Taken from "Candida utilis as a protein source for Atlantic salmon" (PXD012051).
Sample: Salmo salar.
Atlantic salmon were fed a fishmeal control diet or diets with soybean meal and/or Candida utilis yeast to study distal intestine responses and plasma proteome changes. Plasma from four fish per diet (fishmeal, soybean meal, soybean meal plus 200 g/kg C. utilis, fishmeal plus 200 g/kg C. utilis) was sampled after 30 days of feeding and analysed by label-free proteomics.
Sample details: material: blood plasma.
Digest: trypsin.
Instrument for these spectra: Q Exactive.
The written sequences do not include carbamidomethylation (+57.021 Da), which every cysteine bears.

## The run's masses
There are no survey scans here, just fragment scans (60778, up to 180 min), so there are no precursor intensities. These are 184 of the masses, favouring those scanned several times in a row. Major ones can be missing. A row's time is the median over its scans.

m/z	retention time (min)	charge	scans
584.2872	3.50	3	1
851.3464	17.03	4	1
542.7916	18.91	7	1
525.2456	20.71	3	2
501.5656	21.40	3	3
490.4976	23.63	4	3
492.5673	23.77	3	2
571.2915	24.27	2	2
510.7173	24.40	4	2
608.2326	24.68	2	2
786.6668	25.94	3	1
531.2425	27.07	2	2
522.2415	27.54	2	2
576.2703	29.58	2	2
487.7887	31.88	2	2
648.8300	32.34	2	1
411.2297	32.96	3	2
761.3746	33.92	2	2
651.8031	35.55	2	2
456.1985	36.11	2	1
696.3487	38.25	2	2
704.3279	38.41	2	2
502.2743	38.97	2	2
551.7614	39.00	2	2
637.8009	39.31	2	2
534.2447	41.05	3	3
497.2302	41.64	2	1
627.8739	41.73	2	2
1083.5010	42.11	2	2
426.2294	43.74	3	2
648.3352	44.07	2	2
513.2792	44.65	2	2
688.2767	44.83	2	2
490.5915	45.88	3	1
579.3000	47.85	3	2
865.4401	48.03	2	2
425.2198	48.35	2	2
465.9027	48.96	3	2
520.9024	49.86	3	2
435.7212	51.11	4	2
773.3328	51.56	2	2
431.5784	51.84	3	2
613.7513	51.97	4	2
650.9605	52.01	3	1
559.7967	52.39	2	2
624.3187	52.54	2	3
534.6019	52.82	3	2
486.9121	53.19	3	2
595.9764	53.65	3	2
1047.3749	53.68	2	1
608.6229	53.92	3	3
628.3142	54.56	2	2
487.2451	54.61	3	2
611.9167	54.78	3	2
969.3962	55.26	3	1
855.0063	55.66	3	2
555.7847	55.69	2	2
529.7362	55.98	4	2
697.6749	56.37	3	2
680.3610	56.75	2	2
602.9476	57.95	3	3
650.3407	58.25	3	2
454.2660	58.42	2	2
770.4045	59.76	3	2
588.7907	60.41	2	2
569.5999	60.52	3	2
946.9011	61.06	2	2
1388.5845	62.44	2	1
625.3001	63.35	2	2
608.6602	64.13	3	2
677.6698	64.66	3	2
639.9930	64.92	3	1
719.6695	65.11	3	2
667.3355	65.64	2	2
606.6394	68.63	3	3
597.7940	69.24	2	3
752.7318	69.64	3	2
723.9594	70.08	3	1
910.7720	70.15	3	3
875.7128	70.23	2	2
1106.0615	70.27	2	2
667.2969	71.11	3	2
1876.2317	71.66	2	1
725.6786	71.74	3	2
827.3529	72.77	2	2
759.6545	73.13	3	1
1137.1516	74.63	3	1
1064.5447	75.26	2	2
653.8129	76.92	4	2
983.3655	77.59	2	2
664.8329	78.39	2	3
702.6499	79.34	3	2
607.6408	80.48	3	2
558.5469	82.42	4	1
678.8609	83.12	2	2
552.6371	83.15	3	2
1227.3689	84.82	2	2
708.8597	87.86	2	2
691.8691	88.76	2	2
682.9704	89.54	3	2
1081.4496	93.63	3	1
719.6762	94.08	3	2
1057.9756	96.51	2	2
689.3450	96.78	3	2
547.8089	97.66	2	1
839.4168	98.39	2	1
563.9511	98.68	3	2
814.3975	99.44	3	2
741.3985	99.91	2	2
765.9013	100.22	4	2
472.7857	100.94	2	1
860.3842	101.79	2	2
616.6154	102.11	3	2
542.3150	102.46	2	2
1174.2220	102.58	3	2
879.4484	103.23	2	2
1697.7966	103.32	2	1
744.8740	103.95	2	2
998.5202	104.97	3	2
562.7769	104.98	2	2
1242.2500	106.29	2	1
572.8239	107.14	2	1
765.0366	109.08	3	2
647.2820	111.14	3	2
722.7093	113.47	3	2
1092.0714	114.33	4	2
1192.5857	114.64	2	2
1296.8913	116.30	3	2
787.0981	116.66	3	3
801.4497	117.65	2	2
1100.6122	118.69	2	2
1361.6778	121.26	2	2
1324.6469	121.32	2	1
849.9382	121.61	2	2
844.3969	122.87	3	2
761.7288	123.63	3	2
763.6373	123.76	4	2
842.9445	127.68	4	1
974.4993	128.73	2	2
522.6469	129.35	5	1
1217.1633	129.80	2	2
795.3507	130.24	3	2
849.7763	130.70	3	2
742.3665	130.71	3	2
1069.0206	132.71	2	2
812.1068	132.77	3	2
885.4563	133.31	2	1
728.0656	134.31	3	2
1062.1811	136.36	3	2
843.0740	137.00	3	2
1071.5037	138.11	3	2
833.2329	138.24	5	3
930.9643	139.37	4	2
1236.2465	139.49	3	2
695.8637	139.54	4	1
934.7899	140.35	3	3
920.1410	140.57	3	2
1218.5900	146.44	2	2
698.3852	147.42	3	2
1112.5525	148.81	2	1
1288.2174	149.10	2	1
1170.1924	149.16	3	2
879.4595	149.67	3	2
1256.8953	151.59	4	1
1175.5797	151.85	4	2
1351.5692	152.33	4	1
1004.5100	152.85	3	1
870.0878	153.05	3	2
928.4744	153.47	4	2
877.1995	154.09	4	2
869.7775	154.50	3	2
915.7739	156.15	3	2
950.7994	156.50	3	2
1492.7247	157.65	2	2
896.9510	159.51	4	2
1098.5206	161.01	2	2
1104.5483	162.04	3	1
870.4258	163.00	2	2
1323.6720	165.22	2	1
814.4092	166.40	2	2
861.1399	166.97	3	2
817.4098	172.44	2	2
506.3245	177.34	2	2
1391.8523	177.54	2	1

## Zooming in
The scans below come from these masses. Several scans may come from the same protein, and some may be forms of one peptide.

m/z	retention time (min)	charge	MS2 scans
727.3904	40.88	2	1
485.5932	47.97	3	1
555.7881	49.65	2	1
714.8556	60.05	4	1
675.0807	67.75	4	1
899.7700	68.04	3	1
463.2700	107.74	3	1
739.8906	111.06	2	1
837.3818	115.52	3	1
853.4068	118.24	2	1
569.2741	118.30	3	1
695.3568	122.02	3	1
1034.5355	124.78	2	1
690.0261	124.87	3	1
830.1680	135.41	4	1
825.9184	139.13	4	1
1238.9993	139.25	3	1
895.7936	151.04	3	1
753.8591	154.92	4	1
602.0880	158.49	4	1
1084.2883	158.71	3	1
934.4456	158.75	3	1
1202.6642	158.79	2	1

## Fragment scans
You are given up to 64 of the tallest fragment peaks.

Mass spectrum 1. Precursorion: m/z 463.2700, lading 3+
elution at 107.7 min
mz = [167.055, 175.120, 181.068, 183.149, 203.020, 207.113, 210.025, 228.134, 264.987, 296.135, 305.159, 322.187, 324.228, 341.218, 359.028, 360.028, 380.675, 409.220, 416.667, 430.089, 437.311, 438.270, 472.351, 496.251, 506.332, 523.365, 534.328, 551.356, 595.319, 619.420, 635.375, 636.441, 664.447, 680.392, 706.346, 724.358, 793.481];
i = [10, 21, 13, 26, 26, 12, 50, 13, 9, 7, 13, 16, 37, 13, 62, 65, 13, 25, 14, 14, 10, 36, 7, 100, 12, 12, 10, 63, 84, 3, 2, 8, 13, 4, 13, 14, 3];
Fragment annotation: 175.120 = y1, 183.149 = a2, 228.134 = int(LN), 305.159 = y2-NH3, 322.187 = y2, 324.228 = b3, 341.218 = int(ILN), 409.220 = y3, 437.311 = b4, 438.270 = int(PILN), 496.251 = y4, 534.328 = b5-NH3, 551.356 = b5, 595.319 = y5, 636.441 = a6, 664.447 = b6, 706.346 = y6-H2O, 724.358 = y6, 793.481 = b7
Match: IPILNIEVSSFR
Certainty: 99%
From: Apolipoprotein B-100 (apoba, A0A1S3SQ44)

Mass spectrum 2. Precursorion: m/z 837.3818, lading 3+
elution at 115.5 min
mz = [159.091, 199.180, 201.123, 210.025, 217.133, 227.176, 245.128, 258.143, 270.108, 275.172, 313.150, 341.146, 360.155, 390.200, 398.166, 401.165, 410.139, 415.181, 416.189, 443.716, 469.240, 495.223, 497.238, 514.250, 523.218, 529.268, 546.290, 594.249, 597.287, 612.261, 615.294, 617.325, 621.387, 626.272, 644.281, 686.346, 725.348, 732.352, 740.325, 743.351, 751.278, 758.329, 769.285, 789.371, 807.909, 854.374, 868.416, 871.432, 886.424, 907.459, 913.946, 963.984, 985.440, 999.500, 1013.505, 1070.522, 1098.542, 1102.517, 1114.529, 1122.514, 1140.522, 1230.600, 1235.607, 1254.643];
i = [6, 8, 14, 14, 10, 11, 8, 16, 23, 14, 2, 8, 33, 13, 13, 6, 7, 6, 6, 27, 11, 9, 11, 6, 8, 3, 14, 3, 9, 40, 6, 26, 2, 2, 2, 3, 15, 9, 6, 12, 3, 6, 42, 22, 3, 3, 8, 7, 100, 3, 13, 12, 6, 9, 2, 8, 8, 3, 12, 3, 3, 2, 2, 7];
Fragment annotation: 217.133 = int(PF-CO), 245.128 = int(PF), 258.143 = y2-NH3, 270.108 = int(PGD), 275.172 = y2, 341.146 = int(PGDA), 360.155 = int(PFD), 390.200 = y3, 398.166 = int(PGDAG), 410.139 = int(DYM), 415.181 = int(DIDA), 443.716 = y9++, 497.238 = int(PGDAGV), 514.250 = b5, 523.218 = int(PFDY), 529.268 = y5-NH3, 546.290 = y5, 597.287 = b6-H2O, 615.294 = b6, 617.325 = y6, 725.348 = b7-H2O, 732.352 = y7, 743.351 = b7, 769.285 = int(PFDYMD), 789.371 = y8, 868.416 = y9-H2O, 886.424 = y9, 999.500 = y10, 1102.517 = b10, 1114.529 = y11
Match: VDIDATQPFDYMDLPGDAGVDQK
Certainty: 99%
From: Apolipoprotein B-100 (apoba, A0A1S3SQ44)

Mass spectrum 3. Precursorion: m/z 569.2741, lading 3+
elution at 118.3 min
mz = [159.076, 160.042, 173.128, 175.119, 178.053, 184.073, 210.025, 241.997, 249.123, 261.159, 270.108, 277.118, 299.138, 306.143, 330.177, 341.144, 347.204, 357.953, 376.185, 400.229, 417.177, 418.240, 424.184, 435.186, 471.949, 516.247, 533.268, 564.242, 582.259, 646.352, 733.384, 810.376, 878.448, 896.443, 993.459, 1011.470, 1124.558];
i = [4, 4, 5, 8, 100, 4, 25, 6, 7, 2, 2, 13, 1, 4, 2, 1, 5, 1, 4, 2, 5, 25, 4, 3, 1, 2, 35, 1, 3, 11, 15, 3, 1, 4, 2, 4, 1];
Fragment annotation: 159.076 = b2, 175.119 = y1, 249.123 = int(FE-CO), 261.159 = int(FL), 277.118 = int(FE), 306.143 = b3, 330.177 = y3-NH3, 347.204 = y3, 376.185 = int(FLD), 400.229 = y4-H2O, 417.177 = b4-H2O, 418.240 = y4, 424.184 = int(FEF), 435.186 = b4, 516.247 = y5-NH3, 533.268 = y5, 564.242 = b5-H2O, 582.259 = b5, 646.352 = y6, 733.384 = y7, 810.376 = b7, 878.448 = y8-H2O, 896.443 = y8, 993.459 = y9-H2O, 1011.470 = y9, 1124.558 = y10
Match: SAFEFLDYSLDATAR
Certainty: 99%
From: Apolipoprotein B-100 (apoba, A0A1S3SQ44)

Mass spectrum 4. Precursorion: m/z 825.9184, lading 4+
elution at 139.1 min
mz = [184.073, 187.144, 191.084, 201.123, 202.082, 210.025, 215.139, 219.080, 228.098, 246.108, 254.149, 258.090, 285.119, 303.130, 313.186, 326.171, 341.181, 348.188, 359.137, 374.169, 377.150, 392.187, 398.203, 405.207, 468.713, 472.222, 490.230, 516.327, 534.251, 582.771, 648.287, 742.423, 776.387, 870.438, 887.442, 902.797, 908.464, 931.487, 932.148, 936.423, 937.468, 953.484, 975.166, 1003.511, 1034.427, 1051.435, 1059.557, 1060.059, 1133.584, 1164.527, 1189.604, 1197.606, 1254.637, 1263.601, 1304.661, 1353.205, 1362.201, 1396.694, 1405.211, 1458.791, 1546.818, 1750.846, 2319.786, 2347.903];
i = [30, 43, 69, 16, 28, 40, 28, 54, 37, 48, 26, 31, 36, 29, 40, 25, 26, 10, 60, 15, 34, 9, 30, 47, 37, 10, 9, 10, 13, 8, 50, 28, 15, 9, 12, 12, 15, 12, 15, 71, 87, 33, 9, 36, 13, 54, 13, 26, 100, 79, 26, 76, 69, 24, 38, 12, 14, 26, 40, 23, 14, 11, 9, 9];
Fragment annotation: 184.073 = int(SN-H2O), 187.144 = int(TI-CO), 191.084 = a2, 201.123 = int(IS), 202.082 = int(SN), 215.139 = int(TI), 219.080 = b2, 228.098 = int(SGT-H2O), 246.108 = int(SGT), 258.090 = b3-H2O, 285.119 = int(SNT-H2O), 303.130 = int(SNT), 348.188 = y3, 359.137 = b4-H2O, 374.169 = int(PFE), 377.150 = b4, 405.207 = y4, 468.713 = y8++, 472.222 = b5-H2O, 490.230 = b5, 516.327 = int(FLVR), 534.251 = y5, 582.771 = y10++, 648.287 = y6, 776.387 = y7, 887.442 = b9-H2O, 936.423 = y8, 953.484 = y16++, 1034.427 = y9-NH3, 1051.435 = y9, 1059.557 = y18++, 1060.059 = y18++ 13C, 1164.527 = y10, 1197.606 = y20++, 1263.601 = y11, 1304.661 = y22++, 1353.205 = y23-NH3++, 1396.694 = y24-NH3++, 1405.211 = y24++
Match: MSGTISNTLEFLVRPFEIVLDCKNEGNSK isolated at M+2
Certainty: 98%
From: Apolipoprotein B-100 (apoba, A0A1S3SQ44)

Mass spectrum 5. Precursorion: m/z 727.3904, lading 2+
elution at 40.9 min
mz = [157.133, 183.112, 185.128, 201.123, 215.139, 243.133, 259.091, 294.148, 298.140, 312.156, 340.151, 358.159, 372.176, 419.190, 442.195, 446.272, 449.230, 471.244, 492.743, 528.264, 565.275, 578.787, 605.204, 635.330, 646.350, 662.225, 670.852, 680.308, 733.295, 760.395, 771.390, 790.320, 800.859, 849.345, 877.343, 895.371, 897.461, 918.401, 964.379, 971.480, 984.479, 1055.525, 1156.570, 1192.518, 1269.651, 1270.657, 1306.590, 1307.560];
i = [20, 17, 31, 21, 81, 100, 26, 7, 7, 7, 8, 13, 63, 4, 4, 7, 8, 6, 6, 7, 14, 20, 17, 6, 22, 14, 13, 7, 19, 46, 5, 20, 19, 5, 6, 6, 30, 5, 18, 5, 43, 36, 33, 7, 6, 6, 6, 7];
Fragment annotation: 157.133 = a2, 185.128 = b2, 446.272 = y4, 449.230 = y8++, 492.743 = y9++, 528.264 = y10++, 578.787 = y11++, 635.330 = y12++, 646.350 = y6, 670.852 = y13++, 760.395 = y7, 897.461 = y8, 984.479 = y9, 1055.525 = y10, 1156.570 = y11, 1269.651 = y12, 1270.657 = y12 13C
Match: IALTASHNAELTGR
Certainty: 99%
From: Apolipoprotein B-100 (apoba, A0A1S3SQ44)

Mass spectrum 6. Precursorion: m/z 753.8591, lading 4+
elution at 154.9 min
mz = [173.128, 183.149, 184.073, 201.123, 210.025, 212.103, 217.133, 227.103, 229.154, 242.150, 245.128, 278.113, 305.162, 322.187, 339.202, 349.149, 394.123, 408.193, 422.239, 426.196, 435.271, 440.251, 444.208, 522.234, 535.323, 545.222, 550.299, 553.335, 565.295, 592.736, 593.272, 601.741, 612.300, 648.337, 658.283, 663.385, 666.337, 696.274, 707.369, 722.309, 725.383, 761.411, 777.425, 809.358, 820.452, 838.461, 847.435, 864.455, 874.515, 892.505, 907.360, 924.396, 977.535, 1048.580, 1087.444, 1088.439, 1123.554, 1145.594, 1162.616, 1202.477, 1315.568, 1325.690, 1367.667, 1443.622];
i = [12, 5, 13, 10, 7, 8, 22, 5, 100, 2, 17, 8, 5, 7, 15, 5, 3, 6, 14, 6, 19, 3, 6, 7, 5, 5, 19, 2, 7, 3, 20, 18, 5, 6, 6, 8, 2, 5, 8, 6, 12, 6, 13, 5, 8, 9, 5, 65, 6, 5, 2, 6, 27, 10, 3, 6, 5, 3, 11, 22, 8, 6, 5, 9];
Fragment annotation: 173.128 = int(IS-CO), 201.123 = int(IS), 212.103 = b2, 217.133 = int(PF-CO), 242.150 = int(LQ), 245.128 = int(PF), 278.113 = int(YN), 305.162 = y2-NH3, 322.187 = y2, 339.202 = int(LQP), 349.149 = int(YNA), 394.123 = int(DYD), 408.193 = int(PFY), 435.271 = y3, 522.234 = int(PFYN), 550.299 = y4, 592.736 = b10-H2O++, 593.272 = int(PFYNA), 601.741 = b10++, 658.283 = b11++, 663.385 = y5, 696.274 = b6, 722.309 = b12++, 777.425 = y6, 809.358 = b7, 847.435 = y7-NH3, 864.455 = y7, 907.360 = b8-NH3, 924.396 = b8, 977.535 = y8, 1048.580 = y9, 1087.444 = b9, 1145.594 = y10-NH3, 1162.616 = y10, 1202.477 = b10, 1315.568 = b11, 1325.690 = y11, 1443.622 = b12
Match: NPDMHTIDYDLQPFYNAISNLDIFR
Certainty: 99%
From: Apolipoprotein B-100 (apoba, A0A1S3SQ44)

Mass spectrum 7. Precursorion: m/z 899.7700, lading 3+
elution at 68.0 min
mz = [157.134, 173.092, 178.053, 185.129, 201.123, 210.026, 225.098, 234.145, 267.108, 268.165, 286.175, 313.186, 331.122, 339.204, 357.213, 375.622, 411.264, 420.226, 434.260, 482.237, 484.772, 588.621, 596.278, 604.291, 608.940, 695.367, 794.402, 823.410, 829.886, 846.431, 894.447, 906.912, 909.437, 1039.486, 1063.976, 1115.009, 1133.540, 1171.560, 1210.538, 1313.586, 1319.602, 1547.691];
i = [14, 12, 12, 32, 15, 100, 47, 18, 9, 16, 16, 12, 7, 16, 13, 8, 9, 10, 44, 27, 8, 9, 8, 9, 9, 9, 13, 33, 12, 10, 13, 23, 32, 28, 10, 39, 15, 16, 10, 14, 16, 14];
Fragment annotation: 157.134 = a2, 185.129 = b2, 234.145 = y2, 268.165 = b3-H2O, 286.175 = b3, 339.204 = b4-H2O, 357.213 = b4, 434.260 = y4, 794.402 = y7, 909.437 = y8, 1063.976 = y18++, 1133.540 = y10, 1319.602 = y12
Match: LATALTWEHQNIEGSHDCTVSLSK
Certainty: 90%
From: Apolipoprotein B-100 (apoba, A0A1S3SQ44)

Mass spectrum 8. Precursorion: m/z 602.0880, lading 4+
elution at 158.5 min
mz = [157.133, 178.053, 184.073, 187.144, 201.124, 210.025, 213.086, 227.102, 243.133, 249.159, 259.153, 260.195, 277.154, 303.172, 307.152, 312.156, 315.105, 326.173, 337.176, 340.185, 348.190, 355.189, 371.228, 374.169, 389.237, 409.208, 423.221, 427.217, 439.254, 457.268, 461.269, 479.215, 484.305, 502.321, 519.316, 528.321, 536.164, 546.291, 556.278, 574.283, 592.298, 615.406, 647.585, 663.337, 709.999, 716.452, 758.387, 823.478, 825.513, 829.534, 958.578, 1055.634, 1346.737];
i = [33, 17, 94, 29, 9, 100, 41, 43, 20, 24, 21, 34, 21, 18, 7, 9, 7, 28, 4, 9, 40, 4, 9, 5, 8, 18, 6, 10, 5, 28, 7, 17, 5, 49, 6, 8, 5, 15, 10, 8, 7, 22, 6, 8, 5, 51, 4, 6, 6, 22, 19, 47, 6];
Fragment annotation: 157.133 = a2, 260.195 = y2, 340.185 = int(PEI), 348.190 = b3, 371.228 = y3-H2O, 374.169 = int(FPE), 389.237 = y3, 427.217 = int(PDLT), 439.254 = int(LPDL), 461.269 = b4, 479.215 = int(YLSD), 484.305 = y4-H2O, 502.321 = y4, 519.316 = y9-H2O++, 528.321 = y9++, 574.283 = int(PDLTF), 615.406 = y5, 663.337 = b6, 716.452 = y6, 829.534 = y7, 958.578 = y8, 1055.634 = y9
Match: ALYLSDLPDLTFPEITILEIK isolated at M+1
Certainty: 99%
From: Apolipoprotein B-100 (apoba, A0A1S3SQ44)

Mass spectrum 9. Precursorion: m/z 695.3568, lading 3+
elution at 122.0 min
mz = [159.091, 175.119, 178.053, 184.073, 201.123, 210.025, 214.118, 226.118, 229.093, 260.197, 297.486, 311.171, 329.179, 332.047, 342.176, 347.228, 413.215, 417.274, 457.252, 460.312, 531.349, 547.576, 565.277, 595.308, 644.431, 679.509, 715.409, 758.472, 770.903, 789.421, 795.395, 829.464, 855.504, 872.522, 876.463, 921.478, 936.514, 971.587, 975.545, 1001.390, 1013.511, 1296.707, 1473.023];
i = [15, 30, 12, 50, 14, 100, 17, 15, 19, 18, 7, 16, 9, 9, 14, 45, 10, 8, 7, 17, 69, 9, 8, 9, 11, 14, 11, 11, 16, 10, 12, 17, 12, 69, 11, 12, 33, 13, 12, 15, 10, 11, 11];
Fragment annotation: 260.197 = y2, 342.176 = int(NNI), 347.228 = y3, 413.215 = int(NNIA), 460.312 = y4, 531.349 = y5, 644.431 = y6, 758.472 = y7, 872.522 = y8, 971.587 = y9
Match: ATTEM[Oxidation]YTADLVNNIALSLK
Certainty: 90%
From: Apolipoprotein B-100 (apoba, A0A1S3SQ44)

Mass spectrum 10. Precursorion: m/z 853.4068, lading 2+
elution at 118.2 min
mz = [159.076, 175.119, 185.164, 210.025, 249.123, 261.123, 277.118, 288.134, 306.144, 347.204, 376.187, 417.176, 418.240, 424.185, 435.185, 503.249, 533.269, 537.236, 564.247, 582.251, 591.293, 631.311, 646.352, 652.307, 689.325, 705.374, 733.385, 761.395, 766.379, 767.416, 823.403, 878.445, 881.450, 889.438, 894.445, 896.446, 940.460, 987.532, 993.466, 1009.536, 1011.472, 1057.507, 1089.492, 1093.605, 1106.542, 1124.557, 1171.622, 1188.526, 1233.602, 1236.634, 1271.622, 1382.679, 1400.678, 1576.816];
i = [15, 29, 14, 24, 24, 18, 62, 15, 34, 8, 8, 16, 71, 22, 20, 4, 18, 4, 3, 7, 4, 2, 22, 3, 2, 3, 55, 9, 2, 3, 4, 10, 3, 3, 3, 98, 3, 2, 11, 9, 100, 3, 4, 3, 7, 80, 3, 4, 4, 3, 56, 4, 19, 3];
Same neutral mass as scan 3, in a different charge state and at about the same time. Shared peaks include scan 3's y3, y4, y5, y6, y7, y8, y9 and y10.
Fragment annotation: 159.076 = b2, 175.119 = y1, 249.123 = int(FE-CO), 277.118 = int(FE), 288.134 = b3-H2O, 306.144 = b3, 347.204 = y3, 376.187 = int(FLD), 417.176 = b4-H2O, 418.240 = y4, 424.185 = int(FEF), 435.185 = b4, 533.269 = y5, 564.247 = b5-H2O, 582.251 = b5, 646.352 = y6, 733.385 = y7, 896.446 = y8, 993.466 = y9-H2O, 1011.472 = y9, 1106.542 = y10-H2O, 1124.557 = y10, 1271.622 = y11, 1400.678 = y12
Match: SAFEFLDYSLDATAR
Certainty: 99%
From: Apolipoprotein B-100 (apoba, A0A1S3SQ44)

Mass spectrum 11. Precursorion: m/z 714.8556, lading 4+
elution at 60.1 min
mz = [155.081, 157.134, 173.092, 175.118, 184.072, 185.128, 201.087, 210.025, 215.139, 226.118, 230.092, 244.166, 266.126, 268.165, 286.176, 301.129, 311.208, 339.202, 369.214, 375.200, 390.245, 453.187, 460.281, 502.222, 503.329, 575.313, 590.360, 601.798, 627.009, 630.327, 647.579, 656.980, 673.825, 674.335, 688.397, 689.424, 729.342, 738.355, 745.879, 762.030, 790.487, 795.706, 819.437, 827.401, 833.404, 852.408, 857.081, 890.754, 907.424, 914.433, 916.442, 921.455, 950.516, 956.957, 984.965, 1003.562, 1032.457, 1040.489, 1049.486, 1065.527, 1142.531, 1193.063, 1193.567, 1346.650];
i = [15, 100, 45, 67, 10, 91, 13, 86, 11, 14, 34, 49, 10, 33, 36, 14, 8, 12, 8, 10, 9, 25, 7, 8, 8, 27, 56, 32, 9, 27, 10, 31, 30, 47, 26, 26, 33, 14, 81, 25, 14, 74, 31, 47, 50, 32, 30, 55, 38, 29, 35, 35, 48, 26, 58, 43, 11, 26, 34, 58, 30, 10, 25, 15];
Fragment annotation: 155.081 = int(AT-H2O), 157.134 = a2, 173.092 = int(AT), 175.118 = y1, 185.128 = b2, 215.139 = int(LT), 266.126 = int(HQ), 268.165 = b3-H2O, 286.176 = b3, 339.202 = b4-H2O, 390.245 = y3, 453.187 = int(WEH), 503.329 = y4, 590.360 = y5, 601.798 = y10++, 656.980 = y17+++, 673.825 = y12++, 689.424 = y6, 729.342 = y13-H2O++, 738.355 = y13++, 745.879 = b13-H2O++, 762.030 = y19+++, 790.487 = y7, 795.706 = y20+++, 833.404 = y21+++, 852.408 = y15++, 857.081 = y22+++, 890.754 = y23+++, 907.424 = y16-H2O++, 914.433 = y24+++, 916.442 = y16++, 950.516 = y8, 984.965 = y17++, 1040.489 = y18-H2O++, 1049.486 = y18++, 1065.527 = y9, 1142.531 = y19++, 1193.063 = y20++, 1193.567 = y20++ 13C, 1346.650 = y12
Match: LATALTWEHQN[Deamidated]IEGSHDCTVSLSKR isolated at M+2
Certainty: 85%
Competing matches: another sequence or form 15%
From: Apolipoprotein B-100 (apoba, A0A1S3SQ44)

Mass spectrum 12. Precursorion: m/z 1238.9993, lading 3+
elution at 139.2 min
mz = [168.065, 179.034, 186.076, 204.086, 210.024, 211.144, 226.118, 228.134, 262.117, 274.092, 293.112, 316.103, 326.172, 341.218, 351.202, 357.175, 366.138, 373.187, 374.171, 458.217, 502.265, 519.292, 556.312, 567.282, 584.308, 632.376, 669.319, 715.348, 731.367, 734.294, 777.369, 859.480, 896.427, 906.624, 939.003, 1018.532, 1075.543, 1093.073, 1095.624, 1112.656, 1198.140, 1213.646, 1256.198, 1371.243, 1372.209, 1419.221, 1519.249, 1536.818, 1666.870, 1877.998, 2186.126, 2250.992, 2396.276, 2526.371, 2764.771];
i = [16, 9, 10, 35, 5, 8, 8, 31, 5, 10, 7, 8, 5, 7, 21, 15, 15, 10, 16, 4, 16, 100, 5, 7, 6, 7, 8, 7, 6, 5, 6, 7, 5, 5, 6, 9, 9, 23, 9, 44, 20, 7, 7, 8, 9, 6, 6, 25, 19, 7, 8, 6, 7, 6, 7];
Fragment annotation: 211.144 = int(LP), 226.118 = int(PQ), 228.134 = b2, 262.117 = int(NF), 341.218 = b3, 351.202 = y3, 357.175 = int(NLE), 373.187 = int(FPQ), 374.171 = int(PEF), 502.265 = y5-NH3, 519.292 = y5, 556.312 = a5, 567.282 = b5-NH3, 584.308 = b5, 632.376 = y6, 731.367 = b6, 1093.073 = y19++, 1198.140 = y21++, 1419.221 = b24-NH3++, 1536.818 = y14, 1666.870 = y15-NH3
Match: LNLENFEITMLPIPEFKFPQVHSEVQIPAFGK isolated at M+2
Certainty: 90%
From: Apolipoprotein B-100 (apoba, A0A1S3SQ44)

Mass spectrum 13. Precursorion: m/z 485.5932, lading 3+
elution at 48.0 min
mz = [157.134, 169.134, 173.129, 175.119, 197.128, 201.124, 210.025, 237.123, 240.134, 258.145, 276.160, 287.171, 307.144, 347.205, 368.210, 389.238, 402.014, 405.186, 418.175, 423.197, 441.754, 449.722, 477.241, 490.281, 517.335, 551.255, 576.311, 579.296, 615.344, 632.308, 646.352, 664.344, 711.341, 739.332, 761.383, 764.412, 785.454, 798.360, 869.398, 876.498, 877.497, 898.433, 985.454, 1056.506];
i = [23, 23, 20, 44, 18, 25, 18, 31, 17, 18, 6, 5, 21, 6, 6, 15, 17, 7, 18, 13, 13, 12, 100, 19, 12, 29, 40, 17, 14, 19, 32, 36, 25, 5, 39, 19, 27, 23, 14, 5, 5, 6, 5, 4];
Compared with scan 5, the neutral mass is about 0.99 Da heavier. Recurring here: that scan's y6. Shifted by that mass, divided by the ion's charge: that scan's y7 to 761.383, y8 to 898.433, y8++ to 449.722, y10 to 1056.506.
Fragment annotation: 157.134 = a2, 175.119 = y1, 449.722 = y8++, 646.352 = y6, 761.383 = y7, 898.433 = y8, 1056.506 = y10
Match: IALTASHN[Deamidated]AELTGR
Certainty: 80%
Competing matches: another sequence or form 20%
From: Apolipoprotein B-100 (apoba, A0A1S3SQ44), if the peptide is right

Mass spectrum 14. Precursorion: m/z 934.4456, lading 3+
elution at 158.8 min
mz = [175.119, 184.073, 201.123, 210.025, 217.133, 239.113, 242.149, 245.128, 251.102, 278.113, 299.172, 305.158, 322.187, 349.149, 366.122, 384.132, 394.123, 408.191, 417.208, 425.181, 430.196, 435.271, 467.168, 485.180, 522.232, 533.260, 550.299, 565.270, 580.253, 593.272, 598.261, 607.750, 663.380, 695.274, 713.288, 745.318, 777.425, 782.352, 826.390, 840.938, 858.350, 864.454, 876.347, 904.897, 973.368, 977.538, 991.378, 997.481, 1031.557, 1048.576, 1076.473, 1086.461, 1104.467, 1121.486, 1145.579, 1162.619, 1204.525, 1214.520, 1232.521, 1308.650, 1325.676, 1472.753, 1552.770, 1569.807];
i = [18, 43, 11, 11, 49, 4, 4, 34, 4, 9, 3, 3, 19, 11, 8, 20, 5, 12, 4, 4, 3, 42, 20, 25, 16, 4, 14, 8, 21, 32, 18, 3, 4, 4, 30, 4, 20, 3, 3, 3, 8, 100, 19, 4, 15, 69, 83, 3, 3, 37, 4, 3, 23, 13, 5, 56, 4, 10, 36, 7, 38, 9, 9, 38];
Against scan 6, the neutral mass is about 211.09 Da lighter. Recurring here: that scan's y4, y5, y6, y7, y8, y9, y10 and y11. Shifted by that mass: scan 6's b6 to 485.180 (b4 here), b7 to 598.261 (b5 here), b8 to 713.288 (b6 here), b9 to 876.347 (b7 here), b10 to 991.378 (b8 here).
Fragment annotation: 175.119 = y1, 201.123 = int(IS), 217.133 = int(PF-CO), 239.113 = int(HT), 242.149 = int(LQ), 245.128 = int(PF), 278.113 = int(YN), 299.172 = int(NAI), 305.158 = y2-NH3, 322.187 = y2, 349.149 = int(YNA), 366.122 = b3-H2O, 384.132 = b3, 394.123 = int(DYD), 408.191 = int(PFY), 425.181 = int(FYN), 435.271 = y3, 467.168 = b4-H2O, 485.180 = b4, 522.232 = int(PFYN), 550.299 = y4, 580.253 = b5-H2O, 593.272 = int(PFYNA), 598.261 = b5, 663.380 = y5, 695.274 = b6-H2O, 713.288 = b6, 777.425 = y6, 858.350 = b7-H2O, 864.454 = y7, 876.347 = b7, 973.368 = b8-H2O, 977.538 = y8, 991.378 = b8, 1031.557 = y9-NH3, 1048.576 = y9, 1076.473 = a9, 1086.461 = b9-H2O, 1104.467 = b9, 1145.579 = y10-NH3, 1162.619 = y10, 1204.525 = a10, 1214.520 = b10-H2O, 1232.521 = b10, 1308.650 = y11-NH3, 1325.676 = y11, 1472.753 = y12, 1552.770 = y13-NH3, 1569.807 = y13
Match: DMHTIDYDLQPFYNAISNLDIFR
Certainty: 99%
From: Apolipoprotein B-100 (apoba, A0A1S3SQ44)

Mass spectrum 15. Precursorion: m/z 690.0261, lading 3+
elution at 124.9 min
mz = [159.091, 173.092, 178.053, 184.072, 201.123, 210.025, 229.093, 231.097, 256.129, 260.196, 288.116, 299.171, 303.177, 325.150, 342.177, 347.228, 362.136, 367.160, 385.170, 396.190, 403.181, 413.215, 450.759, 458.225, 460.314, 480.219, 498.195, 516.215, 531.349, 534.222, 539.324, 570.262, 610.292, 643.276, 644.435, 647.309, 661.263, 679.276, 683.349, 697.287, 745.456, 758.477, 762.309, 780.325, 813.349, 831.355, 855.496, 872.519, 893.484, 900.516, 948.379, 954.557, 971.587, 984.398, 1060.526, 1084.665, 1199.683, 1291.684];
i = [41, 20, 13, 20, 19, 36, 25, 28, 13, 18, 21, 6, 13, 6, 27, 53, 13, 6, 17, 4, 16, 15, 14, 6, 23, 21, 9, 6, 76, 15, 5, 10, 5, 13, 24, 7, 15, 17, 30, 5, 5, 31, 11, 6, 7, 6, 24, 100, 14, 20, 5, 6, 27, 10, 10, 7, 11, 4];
Against scan 9, the neutral mass is about 15.99 Da lighter. Recurring here: scan 9's y2, y3, y4, y5, y6, y7, y8 and y9.
Fragment annotation: 173.092 = b2, 201.123 = int(LS), 229.093 = int(NN), 231.097 = int(TE), 256.129 = b3-H2O, 260.196 = y2, 299.171 = int(NIA), 342.177 = int(NNI), 347.228 = y3, 362.136 = int(TEM), 385.170 = b4-H2O, 403.181 = b4, 413.215 = int(NNIA), 460.314 = y4, 516.215 = b5-H2O, 531.349 = y5, 534.222 = b5, 644.435 = y6, 679.276 = b6-H2O, 697.287 = b6, 758.477 = y7, 780.325 = b7-H2O, 855.496 = y8-NH3, 872.519 = y8, 954.557 = y9-NH3, 971.587 = y9, 984.398 = b9, 1084.665 = y10
Match: ATTEMYTADLVNNIALSLK
Certainty: 99%
From: Apolipoprotein B-100 (apoba, A0A1S3SQ44)

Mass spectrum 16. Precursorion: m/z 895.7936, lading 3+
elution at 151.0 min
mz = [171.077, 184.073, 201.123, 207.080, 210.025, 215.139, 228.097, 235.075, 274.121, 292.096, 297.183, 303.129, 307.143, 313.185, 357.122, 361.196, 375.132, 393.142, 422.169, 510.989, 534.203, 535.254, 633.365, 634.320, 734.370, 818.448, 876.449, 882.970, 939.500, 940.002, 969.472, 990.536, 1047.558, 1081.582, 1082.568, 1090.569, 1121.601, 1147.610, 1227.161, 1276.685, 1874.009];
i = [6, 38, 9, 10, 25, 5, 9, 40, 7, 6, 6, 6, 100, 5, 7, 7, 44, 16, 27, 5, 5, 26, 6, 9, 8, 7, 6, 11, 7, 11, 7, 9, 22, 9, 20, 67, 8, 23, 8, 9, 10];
Fragment annotation: 171.077 = b2-CH4SO, 201.123 = int(IS), 207.080 = a2, 215.139 = int(TI), 228.097 = b3-CH4SO, 235.075 = b2, 292.096 = b3, 303.129 = int(SNT), 307.143 = y2, 375.132 = b4-H2O, 393.142 = b4, 422.169 = y3, 535.254 = y4, 634.320 = y5, 818.448 = y13++, 876.449 = y7, 882.970 = y14++, 939.500 = y15++, 940.002 = y15++ 13C, 1090.569 = y18++
Match: M[Oxidation]SGTISNTLEFLVRPFEIVLDCK
Certainty: 99%
From: Apolipoprotein B-100 (apoba, A0A1S3SQ44)

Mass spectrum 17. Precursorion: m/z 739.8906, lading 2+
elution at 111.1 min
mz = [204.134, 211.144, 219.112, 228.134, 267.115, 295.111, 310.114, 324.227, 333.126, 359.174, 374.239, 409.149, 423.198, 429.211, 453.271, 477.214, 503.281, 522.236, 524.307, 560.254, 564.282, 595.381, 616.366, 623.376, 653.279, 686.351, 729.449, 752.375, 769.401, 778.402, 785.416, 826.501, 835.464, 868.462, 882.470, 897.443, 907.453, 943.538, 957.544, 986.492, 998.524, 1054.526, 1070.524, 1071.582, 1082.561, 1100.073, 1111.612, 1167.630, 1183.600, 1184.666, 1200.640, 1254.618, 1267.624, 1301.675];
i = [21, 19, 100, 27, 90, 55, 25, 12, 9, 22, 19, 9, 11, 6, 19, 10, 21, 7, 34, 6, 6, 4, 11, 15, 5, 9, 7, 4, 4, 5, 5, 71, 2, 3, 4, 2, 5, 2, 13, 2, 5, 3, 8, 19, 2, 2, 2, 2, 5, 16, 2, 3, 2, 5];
Fragment annotation: 204.134 = y2, 211.144 = int(PL), 228.134 = int(LN), 267.115 = a2, 295.111 = b2, 324.227 = int(PLI), 359.174 = int(MLN), 374.239 = y4, 453.271 = int(PLIE), 503.281 = y5, 522.236 = b4, 524.307 = int(PLIEA), 616.366 = y6, 623.376 = int(PLIEAV), 653.279 = b5, 729.449 = y7, 826.501 = y8, 957.544 = y9, 1071.582 = y10, 1184.666 = y11
Match: YMLNMPLIEAVGK
Certainty: 99%
From: Apolipoprotein B-100 (apoba, A0A1S3SQ44)

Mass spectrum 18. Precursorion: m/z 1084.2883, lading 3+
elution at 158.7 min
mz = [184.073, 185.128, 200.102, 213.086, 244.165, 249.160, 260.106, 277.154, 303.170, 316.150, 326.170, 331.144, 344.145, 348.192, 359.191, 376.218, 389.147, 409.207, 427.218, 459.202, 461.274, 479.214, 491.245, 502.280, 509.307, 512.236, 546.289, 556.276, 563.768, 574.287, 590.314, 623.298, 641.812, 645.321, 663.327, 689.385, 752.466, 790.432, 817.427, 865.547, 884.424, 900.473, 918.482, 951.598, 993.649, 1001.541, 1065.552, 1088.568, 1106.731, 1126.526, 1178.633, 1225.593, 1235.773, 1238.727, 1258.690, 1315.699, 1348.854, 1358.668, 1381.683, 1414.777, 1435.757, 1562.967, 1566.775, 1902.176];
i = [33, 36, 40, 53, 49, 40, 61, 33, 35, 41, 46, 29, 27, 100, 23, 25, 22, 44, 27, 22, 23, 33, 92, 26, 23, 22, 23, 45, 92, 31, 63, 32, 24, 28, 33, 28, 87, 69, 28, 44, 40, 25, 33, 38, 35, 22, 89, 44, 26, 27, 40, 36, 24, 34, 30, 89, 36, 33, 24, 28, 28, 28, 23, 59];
Fragment annotation: 185.128 = b2, 244.165 = y2, 316.150 = int(LSD), 326.170 = int(DLP), 348.192 = b3, 427.218 = int(PDLT), 461.274 = b4, 479.214 = int(YLSD), 509.307 = int(PAINL), 574.287 = int(PDLTF), 645.321 = b6-H2O, 663.327 = b6, 752.466 = y7, 865.547 = y8, 951.598 = y17++, 993.649 = y9, 1106.731 = y10, 1235.773 = y11, 1348.854 = y12, 1562.967 = y14, 1902.176 = y17
Match: ALYLSDLPDLTFPEITILEIKLPAINLPK
Certainty: 90%
From: Apolipoprotein B-100 (apoba, A0A1S3SQ44)

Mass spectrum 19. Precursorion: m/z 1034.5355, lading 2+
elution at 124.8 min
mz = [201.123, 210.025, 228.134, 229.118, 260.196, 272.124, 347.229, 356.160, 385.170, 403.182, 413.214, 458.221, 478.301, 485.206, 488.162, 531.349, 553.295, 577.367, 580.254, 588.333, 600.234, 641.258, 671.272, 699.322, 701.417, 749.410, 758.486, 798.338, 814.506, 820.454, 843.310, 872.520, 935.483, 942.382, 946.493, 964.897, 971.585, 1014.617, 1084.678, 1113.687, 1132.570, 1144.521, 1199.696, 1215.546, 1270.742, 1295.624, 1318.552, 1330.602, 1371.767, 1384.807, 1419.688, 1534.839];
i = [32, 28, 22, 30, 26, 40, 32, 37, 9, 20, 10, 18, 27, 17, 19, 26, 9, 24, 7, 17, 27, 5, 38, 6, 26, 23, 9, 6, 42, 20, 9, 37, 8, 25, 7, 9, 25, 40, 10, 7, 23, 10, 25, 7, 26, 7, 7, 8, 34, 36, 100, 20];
The same neutral mass as scan 15, in a different charge state and at about the same time. Recurring here: that scan's b4, y2, y3, y5, y7, y8, y9 and y10.
Fragment annotation: 260.196 = y2, 347.229 = y3, 385.170 = b4-H2O, 403.182 = b4, 413.214 = int(NNIA), 531.349 = y5, 758.486 = y7, 798.338 = b7, 872.520 = y8, 971.585 = y9, 1084.678 = y10, 1199.696 = y11, 1270.742 = y12, 1371.767 = y13, 1534.839 = y14
Match: ATTEMYTADLVNNIALSLK
Certainty: 99%
From: Apolipoprotein B-100 (apoba, A0A1S3SQ44)

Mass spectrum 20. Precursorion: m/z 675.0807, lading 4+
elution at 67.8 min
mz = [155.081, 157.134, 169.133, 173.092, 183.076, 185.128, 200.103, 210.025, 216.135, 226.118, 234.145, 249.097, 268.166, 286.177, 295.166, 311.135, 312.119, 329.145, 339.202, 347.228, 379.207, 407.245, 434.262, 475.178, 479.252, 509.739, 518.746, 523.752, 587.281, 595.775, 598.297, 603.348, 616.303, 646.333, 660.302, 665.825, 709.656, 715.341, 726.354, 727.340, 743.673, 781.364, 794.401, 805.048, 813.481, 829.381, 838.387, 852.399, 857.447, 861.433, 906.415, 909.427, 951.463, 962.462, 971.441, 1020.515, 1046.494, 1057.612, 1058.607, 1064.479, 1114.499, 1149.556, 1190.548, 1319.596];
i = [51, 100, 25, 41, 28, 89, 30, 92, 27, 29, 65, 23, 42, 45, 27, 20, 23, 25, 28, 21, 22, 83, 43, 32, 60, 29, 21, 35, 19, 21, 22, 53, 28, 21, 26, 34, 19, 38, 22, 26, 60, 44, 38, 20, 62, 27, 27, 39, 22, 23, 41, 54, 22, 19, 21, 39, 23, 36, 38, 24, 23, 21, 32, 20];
The same neutral mass as scan 7, at another charge and at about the same time. Recurring here: that scan's b2, b3, y2, y4, y7, y8 and y12.
Fragment annotation: 157.134 = a2, 185.128 = b2, 216.135 = y2-H2O, 234.145 = y2, 268.166 = b3-H2O, 286.177 = b3, 339.202 = b4-H2O, 347.228 = y3, 434.262 = y4, 523.752 = y9++, 595.775 = y11++, 660.302 = y12++, 709.656 = y18+++, 794.401 = y7, 829.381 = y15-NH3++, 838.387 = y22+++, 906.415 = y16++, 909.427 = y8, 1046.494 = y9, 1114.499 = y19++, 1190.548 = y11, 1319.596 = y12
Match: LATALTWEHQNIEGSHDCTVSLSK
Certainty: 99%
From: Apolipoprotein B-100 (apoba, A0A1S3SQ44)

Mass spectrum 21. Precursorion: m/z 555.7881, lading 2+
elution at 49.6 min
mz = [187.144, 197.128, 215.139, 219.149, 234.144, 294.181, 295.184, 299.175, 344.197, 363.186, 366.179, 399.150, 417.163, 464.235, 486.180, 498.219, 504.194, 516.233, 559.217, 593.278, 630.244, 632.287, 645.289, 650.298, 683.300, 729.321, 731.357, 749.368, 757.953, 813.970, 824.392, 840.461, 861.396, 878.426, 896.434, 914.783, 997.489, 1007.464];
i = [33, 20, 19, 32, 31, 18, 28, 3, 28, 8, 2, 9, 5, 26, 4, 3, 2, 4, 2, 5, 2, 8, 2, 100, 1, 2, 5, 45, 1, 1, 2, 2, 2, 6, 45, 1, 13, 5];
Fragment annotation: 187.144 = a2, 197.128 = b2-H2O, 215.139 = b2, 234.144 = y2, 344.197 = b3-H2O, 363.186 = y3, 366.179 = y7-H2O++, 417.163 = int(GETE), 464.235 = y4, 593.278 = y5, 632.287 = y6-H2O, 650.298 = y6, 731.357 = y7-H2O, 749.368 = y7, 878.426 = y8-H2O, 896.434 = y8, 997.489 = y9
Match: LTFVGETESK
Certainty: 99%
From: Apolipoprotein B-100 (apoba, A0A1S3SQ44)

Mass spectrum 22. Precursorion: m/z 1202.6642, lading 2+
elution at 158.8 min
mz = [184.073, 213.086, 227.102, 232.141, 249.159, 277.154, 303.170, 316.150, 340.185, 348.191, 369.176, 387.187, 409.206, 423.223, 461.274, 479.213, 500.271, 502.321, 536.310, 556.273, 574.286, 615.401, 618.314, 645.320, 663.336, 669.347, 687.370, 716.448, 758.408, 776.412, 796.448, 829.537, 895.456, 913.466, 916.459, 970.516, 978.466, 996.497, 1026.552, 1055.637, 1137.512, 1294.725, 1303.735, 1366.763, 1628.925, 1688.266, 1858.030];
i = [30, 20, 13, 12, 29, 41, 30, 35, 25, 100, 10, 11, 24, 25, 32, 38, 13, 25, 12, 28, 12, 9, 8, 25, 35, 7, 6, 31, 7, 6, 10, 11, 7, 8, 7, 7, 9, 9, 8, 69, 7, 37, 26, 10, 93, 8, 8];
Compared with scan 18, this peptide measures about 846.53 Da lighter. Shared peaks include scan 18's b3, b4 and b6. Shifted by that mass: scan 18's y12 to 502.321 (y4 here), y14 to 716.448 (y6 here), y17 to 1055.637 (y9 here).
Fragment annotation: 213.086 = int(PD), 227.102 = int(PE), 249.159 = int(LY-CO), 277.154 = int(LY), 316.150 = int(LSD), 340.185 = int(PEI), 348.191 = b3, 461.274 = b4, 479.213 = int(YLSD), 502.321 = y4, 574.286 = int(PDLTF), 615.401 = y5, 645.320 = b6-H2O, 663.336 = b6, 716.448 = y6, 758.408 = b7-H2O, 776.412 = b7, 829.537 = y7, 1055.637 = y9, 1303.735 = y11, 1628.925 = y14
Match: ALYLSDLPDLTFPEITILEIK
Certainty: 99%
From: Apolipoprotein B-100 (apoba, A0A1S3SQ44)

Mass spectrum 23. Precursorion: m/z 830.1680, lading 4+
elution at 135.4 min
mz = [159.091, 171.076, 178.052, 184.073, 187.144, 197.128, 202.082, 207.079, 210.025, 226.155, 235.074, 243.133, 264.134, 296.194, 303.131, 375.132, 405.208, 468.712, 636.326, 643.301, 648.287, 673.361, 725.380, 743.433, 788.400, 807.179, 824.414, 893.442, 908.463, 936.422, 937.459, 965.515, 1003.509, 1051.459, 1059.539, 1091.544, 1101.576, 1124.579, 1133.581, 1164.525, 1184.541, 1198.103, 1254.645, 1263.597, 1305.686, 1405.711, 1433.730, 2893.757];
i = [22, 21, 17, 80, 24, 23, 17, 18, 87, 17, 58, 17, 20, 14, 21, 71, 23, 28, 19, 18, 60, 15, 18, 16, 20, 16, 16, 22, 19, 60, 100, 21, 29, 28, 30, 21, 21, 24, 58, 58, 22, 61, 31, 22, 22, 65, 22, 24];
Fragment annotation: 171.076 = b2-CH4SO, 207.079 = a2, 235.074 = b2, 303.131 = int(SNT), 375.132 = b4-H2O, 405.208 = y4, 468.712 = y8++, 643.301 = b7-CH4SO, 648.287 = y6, 936.422 = y8, 1051.459 = y9, 1059.539 = y18++, 1124.579 = y19-NH3++, 1164.525 = y10, 1263.597 = y11
Match: M[Oxidation]SGTISNTLEFLVRPFEIVLDCKNEGNSK isolated at M+3
Certainty: 80%
Competing matches: M[Oxidation]SGTISN[Deamidated]TLEFLVRPFEIVLDCKNEGNSK isolated at M+2 10%
From: Apolipoprotein B-100 (apoba, A0A1S3SQ44)

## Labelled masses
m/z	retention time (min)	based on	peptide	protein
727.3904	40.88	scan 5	IALTASHNAELTGR	apoba
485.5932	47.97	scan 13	IALTASHN[Deamidated]AELTGR (uncertain)	apoba, if the peptide is right
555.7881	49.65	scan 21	LTFVGETESK	apoba
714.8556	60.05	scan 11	LATALTWEHQN[Deamidated]IEGSHDCTVSLSKR isolated at M+2	apoba
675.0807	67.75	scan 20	LATALTWEHQNIEGSHDCTVSLSK	apoba
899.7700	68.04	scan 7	LATALTWEHQNIEGSHDCTVSLSK	apoba
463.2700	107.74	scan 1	IPILNIEVSSFR	apoba
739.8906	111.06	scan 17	YMLNMPLIEAVGK	apoba
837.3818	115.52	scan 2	VDIDATQPFDYMDLPGDAGVDQK	apoba
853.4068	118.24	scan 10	SAFEFLDYSLDATAR	apoba
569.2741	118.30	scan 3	SAFEFLDYSLDATAR	apoba
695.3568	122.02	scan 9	ATTEM[Oxidation]YTADLVNNIALSLK	apoba
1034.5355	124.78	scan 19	ATTEMYTADLVNNIALSLK	apoba
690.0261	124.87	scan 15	ATTEMYTADLVNNIALSLK	apoba
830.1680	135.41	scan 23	M[Oxidation]SGTISNTLEFLVRPFEIVLDCKNEGNSK isolated at M+3 (uncertain)	apoba
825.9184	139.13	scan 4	MSGTISNTLEFLVRPFEIVLDCKNEGNSK isolated at M+2	apoba
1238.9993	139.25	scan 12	LNLENFEITMLPIPEFKFPQVHSEVQIPAFGK isolated at M+2	apoba
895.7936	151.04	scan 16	M[Oxidation]SGTISNTLEFLVRPFEIVLDCK	apoba
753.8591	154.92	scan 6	NPDMHTIDYDLQPFYNAISNLDIFR	apoba
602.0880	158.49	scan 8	ALYLSDLPDLTFPEITILEIK isolated at M+1	apoba
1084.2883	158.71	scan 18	ALYLSDLPDLTFPEITILEIKLPAINLPK	apoba
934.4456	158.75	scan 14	DMHTIDYDLQPFYNAISNLDIFR	apoba
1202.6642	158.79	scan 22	ALYLSDLPDLTFPEITILEIK	apoba

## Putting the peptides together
- Scans 1, 2, 3, 4, 5, 6, 7, 8, 9, 10, 11, 12, 14, 15, 16, 17, 18, 19, 20, 21, 22 and 23: 16 peptides of Apolipoprotein B-100 (apoba, A0A1S3SQ44). These scans cover residues 2623-2683, 2731-2745, 2792-2810, 2889-2898, 2947-2989, 3112-3136, 3183-3194, 3326-3350, 3393-3405 and 3537-3559 of its 4369 residues. Scan 13 may belong here too.